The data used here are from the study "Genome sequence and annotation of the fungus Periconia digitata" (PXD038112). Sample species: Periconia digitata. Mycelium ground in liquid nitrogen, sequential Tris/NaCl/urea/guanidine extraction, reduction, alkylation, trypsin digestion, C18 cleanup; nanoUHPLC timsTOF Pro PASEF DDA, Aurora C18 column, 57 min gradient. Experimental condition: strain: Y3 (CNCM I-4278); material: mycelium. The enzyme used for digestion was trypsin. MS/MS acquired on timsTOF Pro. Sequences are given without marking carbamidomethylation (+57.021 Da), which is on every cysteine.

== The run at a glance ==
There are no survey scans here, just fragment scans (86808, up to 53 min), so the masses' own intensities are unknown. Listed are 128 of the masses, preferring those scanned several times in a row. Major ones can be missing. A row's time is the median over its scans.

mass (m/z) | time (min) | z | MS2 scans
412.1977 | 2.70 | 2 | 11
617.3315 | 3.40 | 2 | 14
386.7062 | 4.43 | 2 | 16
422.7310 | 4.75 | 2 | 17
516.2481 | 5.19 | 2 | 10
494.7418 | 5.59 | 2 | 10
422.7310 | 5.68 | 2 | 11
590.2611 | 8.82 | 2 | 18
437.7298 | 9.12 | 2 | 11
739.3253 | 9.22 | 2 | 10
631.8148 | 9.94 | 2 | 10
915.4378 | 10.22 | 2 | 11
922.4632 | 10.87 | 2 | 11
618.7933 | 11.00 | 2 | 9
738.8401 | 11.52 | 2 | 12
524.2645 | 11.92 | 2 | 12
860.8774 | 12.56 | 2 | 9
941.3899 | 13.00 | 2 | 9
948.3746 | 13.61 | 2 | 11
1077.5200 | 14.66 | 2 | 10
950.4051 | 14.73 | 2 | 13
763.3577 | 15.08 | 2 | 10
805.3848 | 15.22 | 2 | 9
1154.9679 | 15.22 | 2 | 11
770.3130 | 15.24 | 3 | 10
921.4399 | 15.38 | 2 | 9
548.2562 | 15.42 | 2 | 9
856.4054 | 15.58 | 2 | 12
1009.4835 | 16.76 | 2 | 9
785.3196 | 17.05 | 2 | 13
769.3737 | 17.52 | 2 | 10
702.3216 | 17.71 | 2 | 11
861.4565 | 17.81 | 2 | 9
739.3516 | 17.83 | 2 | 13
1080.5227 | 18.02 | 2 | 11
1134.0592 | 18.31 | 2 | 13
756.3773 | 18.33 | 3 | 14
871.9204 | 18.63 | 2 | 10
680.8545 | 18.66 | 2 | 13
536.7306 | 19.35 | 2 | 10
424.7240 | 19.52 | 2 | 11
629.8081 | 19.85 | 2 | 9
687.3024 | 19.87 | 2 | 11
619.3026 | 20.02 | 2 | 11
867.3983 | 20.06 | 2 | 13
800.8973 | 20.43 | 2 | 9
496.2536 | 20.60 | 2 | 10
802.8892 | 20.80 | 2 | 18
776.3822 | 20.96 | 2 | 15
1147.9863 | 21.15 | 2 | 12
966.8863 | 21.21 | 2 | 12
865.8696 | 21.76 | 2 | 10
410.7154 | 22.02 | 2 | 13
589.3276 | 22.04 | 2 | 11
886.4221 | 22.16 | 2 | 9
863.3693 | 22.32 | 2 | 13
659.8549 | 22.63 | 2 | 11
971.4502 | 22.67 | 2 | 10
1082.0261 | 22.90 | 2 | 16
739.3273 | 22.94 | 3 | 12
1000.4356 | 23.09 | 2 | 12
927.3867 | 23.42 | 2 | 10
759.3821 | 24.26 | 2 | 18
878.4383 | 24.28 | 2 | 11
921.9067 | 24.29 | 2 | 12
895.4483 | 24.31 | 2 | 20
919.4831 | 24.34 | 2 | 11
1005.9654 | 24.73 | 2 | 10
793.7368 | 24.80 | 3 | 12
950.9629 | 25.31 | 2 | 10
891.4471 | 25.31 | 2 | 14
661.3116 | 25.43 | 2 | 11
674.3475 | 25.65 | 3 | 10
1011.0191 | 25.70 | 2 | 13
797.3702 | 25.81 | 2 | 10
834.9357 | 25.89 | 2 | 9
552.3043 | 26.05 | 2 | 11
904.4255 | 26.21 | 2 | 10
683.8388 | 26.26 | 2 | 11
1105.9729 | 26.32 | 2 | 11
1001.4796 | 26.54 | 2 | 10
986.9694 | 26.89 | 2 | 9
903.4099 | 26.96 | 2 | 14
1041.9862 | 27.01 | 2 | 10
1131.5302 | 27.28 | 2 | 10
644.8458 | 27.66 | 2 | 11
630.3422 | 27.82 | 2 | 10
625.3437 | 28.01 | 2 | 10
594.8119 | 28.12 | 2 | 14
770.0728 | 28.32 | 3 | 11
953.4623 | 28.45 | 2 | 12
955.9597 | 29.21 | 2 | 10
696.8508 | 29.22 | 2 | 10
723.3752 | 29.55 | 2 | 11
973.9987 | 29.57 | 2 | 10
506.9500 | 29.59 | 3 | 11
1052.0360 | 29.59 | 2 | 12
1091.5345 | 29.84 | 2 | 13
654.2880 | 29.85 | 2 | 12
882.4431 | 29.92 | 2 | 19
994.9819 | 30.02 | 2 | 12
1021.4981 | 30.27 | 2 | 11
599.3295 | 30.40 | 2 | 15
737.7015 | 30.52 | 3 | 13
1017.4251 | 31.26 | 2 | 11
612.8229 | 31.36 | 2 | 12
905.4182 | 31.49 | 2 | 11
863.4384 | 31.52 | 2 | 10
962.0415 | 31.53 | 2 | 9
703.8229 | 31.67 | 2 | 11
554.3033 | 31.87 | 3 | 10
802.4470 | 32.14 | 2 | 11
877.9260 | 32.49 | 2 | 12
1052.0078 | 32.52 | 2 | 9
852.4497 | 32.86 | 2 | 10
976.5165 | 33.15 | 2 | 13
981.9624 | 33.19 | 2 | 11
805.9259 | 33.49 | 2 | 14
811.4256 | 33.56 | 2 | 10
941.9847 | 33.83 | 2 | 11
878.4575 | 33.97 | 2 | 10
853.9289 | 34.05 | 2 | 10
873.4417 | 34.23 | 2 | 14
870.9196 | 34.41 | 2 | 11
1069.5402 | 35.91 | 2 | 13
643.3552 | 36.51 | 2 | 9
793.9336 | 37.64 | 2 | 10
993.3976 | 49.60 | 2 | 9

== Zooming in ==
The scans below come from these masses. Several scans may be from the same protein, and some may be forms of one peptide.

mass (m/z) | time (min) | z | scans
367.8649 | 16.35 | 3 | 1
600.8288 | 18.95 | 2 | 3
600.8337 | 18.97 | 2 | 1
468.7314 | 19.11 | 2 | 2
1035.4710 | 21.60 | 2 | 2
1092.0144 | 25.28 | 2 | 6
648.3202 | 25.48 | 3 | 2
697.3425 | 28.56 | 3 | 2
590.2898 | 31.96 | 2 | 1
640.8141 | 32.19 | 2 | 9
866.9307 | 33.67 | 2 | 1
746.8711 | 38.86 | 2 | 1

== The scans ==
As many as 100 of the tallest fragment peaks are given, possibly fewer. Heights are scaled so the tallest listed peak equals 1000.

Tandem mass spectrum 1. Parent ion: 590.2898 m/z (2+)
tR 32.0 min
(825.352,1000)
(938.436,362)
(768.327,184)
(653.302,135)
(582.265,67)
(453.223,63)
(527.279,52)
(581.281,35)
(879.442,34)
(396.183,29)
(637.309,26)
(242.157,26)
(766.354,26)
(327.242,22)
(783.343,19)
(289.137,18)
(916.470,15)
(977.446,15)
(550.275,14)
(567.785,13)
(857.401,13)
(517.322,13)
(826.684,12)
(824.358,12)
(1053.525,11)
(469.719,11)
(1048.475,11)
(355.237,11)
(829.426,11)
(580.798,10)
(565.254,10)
Marked peaks: 453.223 [y3+ +FMR] | 582.265 [y4+ +E] | 653.302 [y5+ +A] | 768.327 [y6+ +D] | 825.352 [y7+ +G] | 938.436 [y8+ +L] | 469.719 [y8++] | 527.279 [b6+] | 581.281 [precursor-H2O++]
Possible identities: {"AGLLGDAEFMR": "confident"}

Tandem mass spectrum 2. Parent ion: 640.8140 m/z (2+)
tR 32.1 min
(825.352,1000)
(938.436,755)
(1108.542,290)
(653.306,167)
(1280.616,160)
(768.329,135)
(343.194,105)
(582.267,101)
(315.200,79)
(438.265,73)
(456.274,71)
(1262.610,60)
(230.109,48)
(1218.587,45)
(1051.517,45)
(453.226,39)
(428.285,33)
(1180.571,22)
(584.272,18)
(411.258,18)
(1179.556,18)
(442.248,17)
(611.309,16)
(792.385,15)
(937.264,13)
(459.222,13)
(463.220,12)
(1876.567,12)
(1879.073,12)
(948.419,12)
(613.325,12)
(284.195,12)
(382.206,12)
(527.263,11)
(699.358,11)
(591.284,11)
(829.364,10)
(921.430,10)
Against scan 1, the neutral mass is about 101.05 Da heavier. Shared peaks include scan 1's y3+, y4+, y5+, y6+, y7+ and y8+.
Marked peaks: 453.226 [y3+ +FMR] | 582.267 [y4+ +E] | 653.306 [y5+ +A] | 768.329 [y6+ +D] | 825.352 [y7+ +G] | 938.436 [y8+ +L] | 1051.517 [y9+ +L] | 1108.542 [y10+ +G] | 1179.556 [y11+ +A] | 230.109 [b3+ +TAG] | 343.194 [b4+ +L] | 456.274 [b5+ +L] | 699.358 [b8+ +GDA] | 438.265 [b5-H2O+] | 315.200 [a4+] | 428.285 [a5+] | 1280.616 [precursor+] | 284.195 [GLL internal]
Possible identities: {"TAGLLGDAEFMR": "confident"}

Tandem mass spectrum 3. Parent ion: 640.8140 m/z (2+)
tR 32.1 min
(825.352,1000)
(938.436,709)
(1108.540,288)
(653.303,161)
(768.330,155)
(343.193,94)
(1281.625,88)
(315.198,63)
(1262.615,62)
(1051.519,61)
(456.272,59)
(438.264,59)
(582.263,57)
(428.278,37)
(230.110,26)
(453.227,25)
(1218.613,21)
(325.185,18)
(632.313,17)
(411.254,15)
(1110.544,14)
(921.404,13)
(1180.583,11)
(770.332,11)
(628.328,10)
Same precursor as scan 2 and at about the same time. Shared peaks include scan 2's y3+, y4+, y5+, y6+, y7+, y8+, y9+ and y10+.
Marked peaks: 453.227 [y3+ +FMR] | 582.263 [y4+ +E] | 653.303 [y5+ +A] | 768.330 [y6+ +D] | 825.352 [y7+ +G] | 938.436 [y8+ +L] | 1051.519 [y9+ +L] | 1108.540 [y10+ +G] | 230.110 [b3+ +TAG] | 343.193 [b4+ +L] | 628.328 [b7+ +LGD] | 921.404 [y8-NH3+] | 325.185 [b4-H2O+] | 438.264 [b5-H2O+]
Possible identities: {"TAGLLGDAEFMR": "confident"}

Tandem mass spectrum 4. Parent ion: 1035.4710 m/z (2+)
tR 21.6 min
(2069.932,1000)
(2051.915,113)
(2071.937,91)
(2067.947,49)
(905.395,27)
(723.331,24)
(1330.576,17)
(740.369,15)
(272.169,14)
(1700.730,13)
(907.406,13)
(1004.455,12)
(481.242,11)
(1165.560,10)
Marked peaks: 272.169 [y2+ +PR] | 905.395 [y8+] | 1004.455 [y9+ +V] | 1330.576 [y12+ +PND] | 1700.730 [y15+ +QQN] | 907.406 [y16++ +L] | 740.369 [b6+] | 1165.560 [b10+] | 481.242 [b4-NH3+] | 723.331 [b6-NH3+] | 2069.932 [precursor+]
Possible identities: {"QQLQQNPNDVGMAMQDPR": "probable"}

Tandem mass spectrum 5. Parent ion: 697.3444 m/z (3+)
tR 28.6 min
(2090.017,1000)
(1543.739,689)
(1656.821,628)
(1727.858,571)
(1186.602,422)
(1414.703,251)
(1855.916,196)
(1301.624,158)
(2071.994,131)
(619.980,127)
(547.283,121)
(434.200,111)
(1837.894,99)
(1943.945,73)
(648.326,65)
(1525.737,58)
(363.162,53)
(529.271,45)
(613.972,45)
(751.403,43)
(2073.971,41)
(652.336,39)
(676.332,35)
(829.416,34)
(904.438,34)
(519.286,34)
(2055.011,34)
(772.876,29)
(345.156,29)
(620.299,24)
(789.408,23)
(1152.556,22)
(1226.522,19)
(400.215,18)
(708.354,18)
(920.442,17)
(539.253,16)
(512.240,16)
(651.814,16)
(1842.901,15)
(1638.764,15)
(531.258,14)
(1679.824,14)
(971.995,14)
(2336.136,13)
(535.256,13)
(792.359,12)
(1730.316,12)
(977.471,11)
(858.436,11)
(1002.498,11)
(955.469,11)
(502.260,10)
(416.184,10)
Marked peaks: 539.253 [y4+] | 652.336 [y5+ +L] | 751.403 [y6+ +V] | 1002.498 [y8+ +NH] | 1301.624 [y11+ +DPS] | 1414.703 [y12+ +L] | 1543.739 [y13+ +E] | 1656.821 [y14+ +I] | 1727.858 [y15+ +A] | 1855.916 [y16+ +Q] | 363.162 [b3+ +FSQ] | 434.200 [b4+ +A] | 547.283 [b5+ +I] | 789.408 [b7+ +EL] | 904.438 [b8+ +D] | 1525.737 [y13-H2O+] | 1837.894 [y16-H2O+] | 345.156 [b3-H2O+] | 529.271 [b5-H2O+] | 519.286 [a5+] | 2090.017 [precursor+] | 400.215 [SQAI internal] | 535.256 [PSNHV internal]
Possible identities: {"FSQAIELDPSNHVLYSNR": "confident"}

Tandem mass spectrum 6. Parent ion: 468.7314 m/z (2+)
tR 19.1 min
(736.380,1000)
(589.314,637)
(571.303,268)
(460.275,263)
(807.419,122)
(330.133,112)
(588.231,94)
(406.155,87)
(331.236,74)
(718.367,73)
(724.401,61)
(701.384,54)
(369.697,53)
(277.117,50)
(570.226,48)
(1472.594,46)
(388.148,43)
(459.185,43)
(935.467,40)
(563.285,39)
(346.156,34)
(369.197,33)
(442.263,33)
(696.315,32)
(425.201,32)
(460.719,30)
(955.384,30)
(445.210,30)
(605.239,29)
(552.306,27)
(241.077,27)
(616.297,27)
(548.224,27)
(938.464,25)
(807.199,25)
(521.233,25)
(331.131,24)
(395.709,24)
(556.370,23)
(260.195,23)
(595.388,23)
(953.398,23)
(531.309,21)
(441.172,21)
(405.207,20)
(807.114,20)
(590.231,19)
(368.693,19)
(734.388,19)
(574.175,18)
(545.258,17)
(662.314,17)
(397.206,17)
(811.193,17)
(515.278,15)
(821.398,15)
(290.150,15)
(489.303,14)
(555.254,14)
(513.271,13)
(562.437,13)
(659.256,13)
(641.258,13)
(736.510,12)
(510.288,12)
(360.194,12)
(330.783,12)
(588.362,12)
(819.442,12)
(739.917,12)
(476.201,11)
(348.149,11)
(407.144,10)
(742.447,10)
Marked peaks: 260.195 [y2+ +LK] | 331.236 [y3+ +A] | 460.275 [y4+ +E] | 589.314 [y5+ +E] | 736.380 [y6+ +F] | 368.693 [y6++] | 807.419 [y7+ +A] | 348.149 [b3+ +EAF] | 442.263 [y4-H2O+] | 571.303 [y5-H2O+] | 718.367 [y6-H2O+] | 459.185 [b4-H2O+] | 588.231 [b5-H2O+] | 659.256 [b6-H2O+] | 277.117 [FE internal] | 388.148 [FEE-H2O internal] | 406.155 [FEE internal]
Possible identities: {"EAFEEALK": "confident"}

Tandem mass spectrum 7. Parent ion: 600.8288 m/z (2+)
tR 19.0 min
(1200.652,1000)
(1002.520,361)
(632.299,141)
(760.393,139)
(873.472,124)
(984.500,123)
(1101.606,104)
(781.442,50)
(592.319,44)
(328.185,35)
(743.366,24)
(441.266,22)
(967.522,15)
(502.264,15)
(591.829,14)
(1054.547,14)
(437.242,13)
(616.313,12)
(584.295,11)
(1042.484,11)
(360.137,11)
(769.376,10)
Marked peaks: 632.299 [y5+] | 760.393 [y6+ +K] | 873.472 [y7+ +I] | 437.242 [y7++] | 1002.520 [y8+ +E] | 328.185 [b3+ +VVE] | 441.266 [b4+ +I] | 781.442 [b7+ +KPD] | 967.522 [b8+ +W] | 1054.547 [b9+ +S] | 743.366 [y6-NH3+] | 984.500 [y8-H2O+] | 591.829 [precursor-H2O++] | 592.319 [precursor-NH3++] | 1200.652 [precursor+]
Possible identities: {"VVEIKPDWSK": "confident"}

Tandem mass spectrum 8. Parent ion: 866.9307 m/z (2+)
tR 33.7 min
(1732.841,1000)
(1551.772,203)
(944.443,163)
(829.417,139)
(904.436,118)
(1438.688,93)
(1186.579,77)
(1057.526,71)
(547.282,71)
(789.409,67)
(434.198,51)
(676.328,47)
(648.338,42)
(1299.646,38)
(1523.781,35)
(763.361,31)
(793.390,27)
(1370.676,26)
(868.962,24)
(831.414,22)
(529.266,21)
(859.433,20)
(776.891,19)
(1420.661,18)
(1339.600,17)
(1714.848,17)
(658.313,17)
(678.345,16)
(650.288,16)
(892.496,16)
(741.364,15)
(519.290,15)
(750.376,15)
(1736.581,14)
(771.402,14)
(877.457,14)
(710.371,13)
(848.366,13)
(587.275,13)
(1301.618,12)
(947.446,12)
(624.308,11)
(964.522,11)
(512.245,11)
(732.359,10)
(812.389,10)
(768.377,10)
Relative to scan 5, the neutral mass is about 357.16 Da lighter. Recurring here: scan 5's b4+, b5+, b7+ and b8+. Moved by the same mass: scan 5's y11+ to 944.443 (y8+ here), y12+ to 1057.526 (y9+ here), y13+ to 1186.579 (y10+ here), y14+ to 1299.646 (y11+ here), y15+ to 1370.676 (y12+ here).
Marked peaks: 732.359 [y6+] | 829.417 [y7+ +P] | 944.443 [y8+ +D] | 1057.526 [y9+ +L] | 529.266 [y9++] | 1186.579 [y10+ +E] | 1299.646 [y11+ +I] | 1370.676 [y12+ +A] | 793.390 [y14++ +SQ] | 434.198 [b4+] | 547.282 [b5+ +I] | 676.328 [b6+ +E] | 789.409 [b7+ +L] | 904.436 [b8+ +D] | 1438.688 [b13+] | 1551.772 [b14+ +L] | 812.389 [y7-NH3+] | 741.364 [y13-NH3++] | 658.313 [b6-H2O+] | 771.402 [b7-H2O+] | 1420.661 [b13-H2O+] | 519.290 [a5+] | 1523.781 [a14+] | 1732.841 [precursor+] | 648.338 [PSNHVL internal]
Possible identities: {"FSQAIELDPSNHVLY": "confident"}

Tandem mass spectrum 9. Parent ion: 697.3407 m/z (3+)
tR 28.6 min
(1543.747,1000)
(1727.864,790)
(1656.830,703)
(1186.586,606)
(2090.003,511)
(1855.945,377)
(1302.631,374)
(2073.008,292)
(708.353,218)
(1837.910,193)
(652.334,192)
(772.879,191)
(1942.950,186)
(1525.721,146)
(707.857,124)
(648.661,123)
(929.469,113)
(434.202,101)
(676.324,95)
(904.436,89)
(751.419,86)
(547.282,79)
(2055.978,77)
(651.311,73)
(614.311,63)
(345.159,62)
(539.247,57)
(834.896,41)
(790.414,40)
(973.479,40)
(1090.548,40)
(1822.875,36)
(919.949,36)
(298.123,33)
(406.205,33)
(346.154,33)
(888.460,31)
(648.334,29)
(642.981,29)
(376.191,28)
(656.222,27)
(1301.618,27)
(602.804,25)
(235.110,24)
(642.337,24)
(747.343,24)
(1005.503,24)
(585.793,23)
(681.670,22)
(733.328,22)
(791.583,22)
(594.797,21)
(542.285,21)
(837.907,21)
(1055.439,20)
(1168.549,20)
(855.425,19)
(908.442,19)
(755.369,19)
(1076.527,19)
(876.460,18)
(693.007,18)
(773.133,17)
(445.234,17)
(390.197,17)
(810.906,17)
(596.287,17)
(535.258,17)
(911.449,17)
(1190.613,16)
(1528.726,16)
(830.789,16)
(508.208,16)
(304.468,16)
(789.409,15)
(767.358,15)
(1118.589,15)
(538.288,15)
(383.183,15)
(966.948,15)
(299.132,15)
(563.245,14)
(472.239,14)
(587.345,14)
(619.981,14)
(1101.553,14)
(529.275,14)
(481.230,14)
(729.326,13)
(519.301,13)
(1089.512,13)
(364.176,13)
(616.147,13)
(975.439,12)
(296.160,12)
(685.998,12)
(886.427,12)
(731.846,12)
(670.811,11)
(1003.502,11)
Same precursor as scan 5 and at about the same time. Shared peaks include that scan's y4+, y5+, y6+, y11+, y13+, y14+, y15+ and y16+.
Marked peaks: 376.191 [y3+ +SNR] | 539.247 [y4+ +Y] | 652.334 [y5+ +L] | 751.419 [y6+ +V] | 888.460 [y7+ +H] | 1186.586 [y10+ +PSN] | 1301.618 [y11+ +D] | 651.311 [y11++] | 707.857 [y12++ +L] | 1543.747 [y13+ +E] | 1656.830 [y14+ +I] | 1727.864 [y15+ +A] | 1855.945 [y16+ +Q] | 1942.950 [y17+ +S] | 235.110 [b2+ +FS] | 434.202 [b4+ +QA] | 547.282 [b5+ +I] | 676.324 [b6+ +E] | 789.409 [b7+ +L] | 904.436 [b8+ +D] | 1525.721 [y13-H2O+] | 855.425 [y15-H2O++] | 1837.910 [y16-H2O+] | 919.949 [y16-NH3++] | 345.159 [b3-H2O+] | 529.275 [b5-H2O+] | 886.427 [b8-H2O+] | 406.205 [a4+] | 648.334 [a6+] | 299.132 [PSN internal] | 535.258 [PSNHV internal]
Possible identities: {"FSQAIELDPSNHVLYSNR": "confident"}

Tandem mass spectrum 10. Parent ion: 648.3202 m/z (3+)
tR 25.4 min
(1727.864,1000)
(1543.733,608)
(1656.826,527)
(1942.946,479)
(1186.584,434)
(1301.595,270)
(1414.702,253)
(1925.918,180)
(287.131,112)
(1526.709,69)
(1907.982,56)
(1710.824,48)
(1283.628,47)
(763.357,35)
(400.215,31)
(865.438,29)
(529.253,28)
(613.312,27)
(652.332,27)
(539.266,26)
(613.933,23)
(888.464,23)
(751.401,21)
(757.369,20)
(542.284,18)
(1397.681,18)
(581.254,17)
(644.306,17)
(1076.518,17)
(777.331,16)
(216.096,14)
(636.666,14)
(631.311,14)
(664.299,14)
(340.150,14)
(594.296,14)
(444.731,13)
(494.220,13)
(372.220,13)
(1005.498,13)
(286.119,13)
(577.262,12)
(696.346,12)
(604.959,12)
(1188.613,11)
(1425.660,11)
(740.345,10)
Relative to scan 9, this peptide measures about 147.06 Da lighter. The peaks in common include that scan's y5+, y6+, y7+, y10+, y11+, y13+, y14+ and y15+. Shifted by that mass: that scan's b5+ to 400.215 (b4+ here), b6+ to 529.253 (b5+ here), b8+ to 757.369 (b7+ here).
Marked peaks: 539.266 [y4+] | 652.332 [y5+ +L] | 751.401 [y6+ +V] | 888.464 [y7+ +H] | 444.731 [y7++] | 1186.584 [y10+ +PSN] | 1301.595 [y11+ +D] | 1414.702 [y12+ +L] | 1543.733 [y13+ +E] | 1656.826 [y14+ +I] | 1727.864 [y15+ +A] | 216.096 [b2+ +SQ] | 287.131 [b3+ +A] | 400.215 [b4+ +I] | 529.253 [b5+ +E] | 757.369 [b7+ +LD] | 1283.628 [y11-H2O+] | 1397.681 [y12-NH3+] | 1526.709 [y13-NH3+] | 763.357 [y13-H2O++] | 1710.824 [y15-NH3+] | 740.345 [b7-NH3+] | 372.220 [a4+] | 1942.946 [precursor+]
Possible identities: {"SQAIELDPSNHVLYSNR": "confident"}

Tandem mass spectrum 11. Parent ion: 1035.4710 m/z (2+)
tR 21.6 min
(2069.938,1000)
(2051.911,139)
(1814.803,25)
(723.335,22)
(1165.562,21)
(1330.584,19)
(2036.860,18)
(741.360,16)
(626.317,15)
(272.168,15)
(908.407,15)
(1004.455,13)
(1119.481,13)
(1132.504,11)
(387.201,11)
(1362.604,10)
The same precursor as scan 4 and at about the same time. The peaks in common include that scan's b10+, y2+, y9+ and y12+.
Marked peaks: 272.168 [y2+ +PR] | 387.201 [y3+ +D] | 1004.455 [y9+] | 1119.481 [y10+ +D] | 1330.584 [y12+ +PN] | 626.317 [b5+] | 1165.562 [b10+] | 723.335 [b6-NH3+] | 2069.938 [precursor+]
Possible identities: {"QQLQQNPNDVGMAMQDPR": "probable"}

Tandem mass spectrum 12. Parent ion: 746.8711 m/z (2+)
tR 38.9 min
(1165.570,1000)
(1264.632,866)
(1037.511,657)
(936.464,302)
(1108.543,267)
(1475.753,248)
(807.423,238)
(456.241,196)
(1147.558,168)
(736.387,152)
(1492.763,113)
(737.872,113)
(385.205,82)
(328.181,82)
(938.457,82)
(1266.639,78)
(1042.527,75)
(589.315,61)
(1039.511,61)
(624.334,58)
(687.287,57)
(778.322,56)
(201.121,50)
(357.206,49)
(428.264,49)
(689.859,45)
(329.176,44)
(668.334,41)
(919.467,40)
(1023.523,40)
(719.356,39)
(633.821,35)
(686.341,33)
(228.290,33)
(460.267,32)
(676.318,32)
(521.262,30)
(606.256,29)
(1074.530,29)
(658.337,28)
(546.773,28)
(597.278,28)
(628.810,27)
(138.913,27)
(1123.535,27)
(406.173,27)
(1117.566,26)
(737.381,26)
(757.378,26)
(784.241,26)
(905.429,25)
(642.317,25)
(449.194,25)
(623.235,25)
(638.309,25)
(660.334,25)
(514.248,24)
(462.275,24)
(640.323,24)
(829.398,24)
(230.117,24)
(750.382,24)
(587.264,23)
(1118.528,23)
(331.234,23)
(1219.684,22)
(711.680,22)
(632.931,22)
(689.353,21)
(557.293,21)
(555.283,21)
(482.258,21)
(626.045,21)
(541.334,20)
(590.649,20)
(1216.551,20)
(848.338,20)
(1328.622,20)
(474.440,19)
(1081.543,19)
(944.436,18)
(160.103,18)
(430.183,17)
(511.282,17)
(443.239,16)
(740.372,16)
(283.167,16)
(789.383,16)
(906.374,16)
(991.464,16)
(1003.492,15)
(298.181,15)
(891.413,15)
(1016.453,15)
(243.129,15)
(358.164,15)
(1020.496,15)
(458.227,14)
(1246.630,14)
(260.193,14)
Compared with scan 6, this peptide measures about 556.28 Da heavier. The peaks in common include scan 6's y2+, y3+, y5+, y6+ and y7+.
Marked peaks: 260.193 [y2+ +LK] | 331.234 [y3+ +A] | 589.315 [y5+ +EE] | 736.387 [y6+ +F] | 807.423 [y7+ +A] | 936.464 [y8+ +E] | 1037.511 [y9+ +T] | 1108.543 [y10+ +A] | 1165.570 [y11+ +G] | 1264.632 [y12+ +V] | 689.353 [y13++ +L] | 328.181 [b3+ +DLV] | 385.205 [b4+ +G] | 456.241 [b5+ +A] | 557.293 [b6+ +T] | 686.341 [b7+ +E] | 757.378 [b8+ +A] | 719.356 [y6-NH3+] | 1020.496 [y9-NH3+] | 1147.558 [y11-H2O+] | 1246.630 [y12-H2O+] | 668.334 [b7-H2O+] | 1328.622 [b13-H2O+] | 201.121 [a2+] | 658.337 [a7+] | 737.872 [precursor-H2O++]
Possible identities: {"DLVGATEAFEEALK": "confident"}

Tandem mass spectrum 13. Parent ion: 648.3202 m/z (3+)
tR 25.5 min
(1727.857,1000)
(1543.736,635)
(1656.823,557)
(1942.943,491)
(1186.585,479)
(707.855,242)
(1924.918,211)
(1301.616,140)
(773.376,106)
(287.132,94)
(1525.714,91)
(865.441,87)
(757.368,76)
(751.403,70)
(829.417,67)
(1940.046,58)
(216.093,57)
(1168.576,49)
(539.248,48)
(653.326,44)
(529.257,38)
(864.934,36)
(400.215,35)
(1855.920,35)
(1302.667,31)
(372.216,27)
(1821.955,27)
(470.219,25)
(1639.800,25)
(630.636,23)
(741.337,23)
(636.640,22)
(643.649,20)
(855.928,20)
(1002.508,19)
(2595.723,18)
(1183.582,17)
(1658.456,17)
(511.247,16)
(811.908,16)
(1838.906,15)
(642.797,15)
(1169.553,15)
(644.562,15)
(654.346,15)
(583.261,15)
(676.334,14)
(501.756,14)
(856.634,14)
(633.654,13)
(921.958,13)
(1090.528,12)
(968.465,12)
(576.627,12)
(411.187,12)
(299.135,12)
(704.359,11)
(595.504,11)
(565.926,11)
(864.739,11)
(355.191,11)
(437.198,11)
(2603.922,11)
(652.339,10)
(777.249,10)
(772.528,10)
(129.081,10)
Same precursor as scan 10 and at about the same time. Recurring here: that scan's b7+, y5+, y6+, y10+, y11+, y13+, y14+ and y15+.
Marked peaks: 539.248 [y4+] | 652.339 [y5+ +L] | 751.403 [y6+ +V] | 1002.508 [y8+ +NH] | 501.756 [y8++] | 1186.585 [y10+ +PS] | 1301.616 [y11+ +D] | 707.855 [y12++ +L] | 1543.736 [y13+ +E] | 1656.823 [y14+ +I] | 1727.857 [y15+ +A] | 576.627 [y15+++] | 1855.920 [y16+ +Q] | 216.093 [b2+ +SQ] | 287.132 [b3+ +A] | 400.215 [b4+ +I] | 529.257 [b5+ +E] | 757.368 [b7+ +LD] | 1168.576 [y10-H2O+] | 1169.553 [y10-NH3+] | 642.797 [y11-NH3++] | 1525.714 [y13-H2O+] | 1639.800 [y14-NH3+] | 855.928 [y15-NH3++] | 1838.906 [y16-NH3+] | 511.247 [b5-H2O+] | 1942.943 [precursor+] | 299.135 [PSN internal]
Possible identities: {"SQAIELDPSNHVLYSNR": "confident"}

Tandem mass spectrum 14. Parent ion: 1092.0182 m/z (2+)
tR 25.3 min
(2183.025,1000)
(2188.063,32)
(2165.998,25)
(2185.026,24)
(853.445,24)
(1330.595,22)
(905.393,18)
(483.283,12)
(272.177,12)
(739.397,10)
Against scan 4, the neutral mass is about 113.09 Da heavier. Shared peaks include that scan's y2+, y8+ and y12+. Moved by the same mass: that scan's b6+ to 853.445 (b7+ here).
Marked peaks: 272.177 [y2+ +PR] | 905.393 [y8+] | 1330.595 [y12+] | 483.283 [b4+] | 739.397 [b6+ +QQ] | 853.445 [b7+ +N] | 2183.025 [precursor+]
Possible identities: {"LQQLQQNPNDVGMAMQDPR": "probable"}

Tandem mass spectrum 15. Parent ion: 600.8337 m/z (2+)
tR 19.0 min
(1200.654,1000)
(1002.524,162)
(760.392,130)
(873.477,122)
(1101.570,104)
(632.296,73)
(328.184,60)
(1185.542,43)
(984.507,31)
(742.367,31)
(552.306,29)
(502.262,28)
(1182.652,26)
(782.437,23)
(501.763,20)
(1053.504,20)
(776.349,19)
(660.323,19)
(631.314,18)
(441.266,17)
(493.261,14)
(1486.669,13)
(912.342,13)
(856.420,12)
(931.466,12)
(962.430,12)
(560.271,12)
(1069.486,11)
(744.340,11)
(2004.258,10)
Same precursor as scan 7 and at about the same time. Recurring here: that scan's b3+, b4+, y5+, y6+, y7+ and y8+.
Marked peaks: 632.296 [y5+] | 760.392 [y6+ +K] | 873.477 [y7+ +I] | 1002.524 [y8+ +E] | 501.763 [y8++] | 328.184 [b3+ +VVE] | 441.266 [b4+ +I] | 984.507 [y8-H2O+] | 1200.654 [precursor+]
Possible identities: {"VVEIKPDWSK": "probable"}

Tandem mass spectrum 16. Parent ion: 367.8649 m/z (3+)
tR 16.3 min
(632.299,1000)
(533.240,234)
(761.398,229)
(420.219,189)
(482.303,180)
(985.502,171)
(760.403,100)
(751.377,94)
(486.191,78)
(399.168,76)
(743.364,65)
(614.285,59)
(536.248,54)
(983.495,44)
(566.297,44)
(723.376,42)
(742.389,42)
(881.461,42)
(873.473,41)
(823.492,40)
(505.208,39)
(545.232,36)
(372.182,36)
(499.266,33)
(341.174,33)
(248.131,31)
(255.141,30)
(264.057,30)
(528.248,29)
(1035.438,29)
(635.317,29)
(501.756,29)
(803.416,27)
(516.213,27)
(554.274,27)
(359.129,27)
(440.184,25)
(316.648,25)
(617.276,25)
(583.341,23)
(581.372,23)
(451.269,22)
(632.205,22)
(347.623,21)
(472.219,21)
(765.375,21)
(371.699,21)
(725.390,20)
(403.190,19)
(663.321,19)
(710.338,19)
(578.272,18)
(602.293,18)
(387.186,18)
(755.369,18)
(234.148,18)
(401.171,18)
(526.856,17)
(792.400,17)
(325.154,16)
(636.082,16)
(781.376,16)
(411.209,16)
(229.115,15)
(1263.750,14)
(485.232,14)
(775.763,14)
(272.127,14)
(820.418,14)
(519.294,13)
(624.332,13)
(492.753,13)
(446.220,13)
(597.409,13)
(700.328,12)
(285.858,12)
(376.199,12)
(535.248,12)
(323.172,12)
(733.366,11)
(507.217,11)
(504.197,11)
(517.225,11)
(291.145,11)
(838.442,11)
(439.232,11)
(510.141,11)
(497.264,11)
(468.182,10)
Relative to scan 7, this peptide measures about 99.07 Da lighter. Shared peaks include scan 7's y5+, y6+ and y7+. Moved by the same mass: scan 7's b3+ to 229.115 (b2+ here).
Marked peaks: 234.148 [y2+ +SK] | 420.219 [y3+ +W] | 535.248 [y4+ +D] | 632.299 [y5+ +P] | 316.648 [y5++] | 760.403 [y6+ +K] | 873.473 [y7+ +I] | 501.756 [y8++ +E] | 229.115 [b2+ +VE] | 403.190 [y3-NH3+] | 614.285 [y5-H2O+] | 742.389 [y6-H2O+] | 743.364 [y6-NH3+] | 371.699 [y6-H2O++] | 372.182 [y6-NH3++] | 985.502 [y8-NH3+] | 492.753 [y8-H2O++] | 486.191 [PDWS internal]
Possible identities: {"VEIKPDWSK": "confident"}

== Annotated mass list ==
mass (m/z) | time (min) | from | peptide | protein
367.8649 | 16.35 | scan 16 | VEIKPDWSK | STI1 domain-containing protein (A0A9W4UFL4)
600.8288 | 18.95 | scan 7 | VVEIKPDWSK | STI1 domain-containing protein (A0A9W4UFL4)
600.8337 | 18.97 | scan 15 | VVEIKPDWSK | STI1 domain-containing protein (A0A9W4UFL4)
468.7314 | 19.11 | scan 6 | EAFEEALK | STI1 domain-containing protein (A0A9W4UFL4)
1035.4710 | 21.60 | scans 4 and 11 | QQLQQNPNDVGMAMQDPR | STI1 domain-containing protein (A0A9W4UFL4)
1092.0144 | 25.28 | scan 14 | LQQLQQNPNDVGMAMQDPR | STI1 domain-containing protein (A0A9W4UFL4)
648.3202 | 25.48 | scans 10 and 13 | SQAIELDPSNHVLYSNR | STI1 domain-containing protein (A0A9W4UFL4)
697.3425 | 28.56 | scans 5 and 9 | FSQAIELDPSNHVLYSNR | STI1 domain-containing protein (A0A9W4UFL4)
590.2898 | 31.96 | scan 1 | AGLLGDAEFMR | STI1 domain-containing protein (A0A9W4UFL4)
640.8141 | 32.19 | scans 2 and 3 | TAGLLGDAEFMR | STI1 domain-containing protein (A0A9W4UFL4)
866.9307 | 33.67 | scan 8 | FSQAIELDPSNHVLY | STI1 domain-containing protein (A0A9W4UFL4)
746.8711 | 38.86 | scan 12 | DLVGATEAFEEALK | STI1 domain-containing protein (A0A9W4UFL4)

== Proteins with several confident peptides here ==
- Scans 1, 2, 3, 4, 5, 6, 7, 8, 9, 10, 11, 12, 13, 14, 15 and 16: 11 peptides of STI1 domain-containing protein (PDIGIT_LOCUS7499, A0A9W4UFL4). These scans cover residues 25-42, 62-71, 85-98, 153-164 and 166-184 of its 580 residues.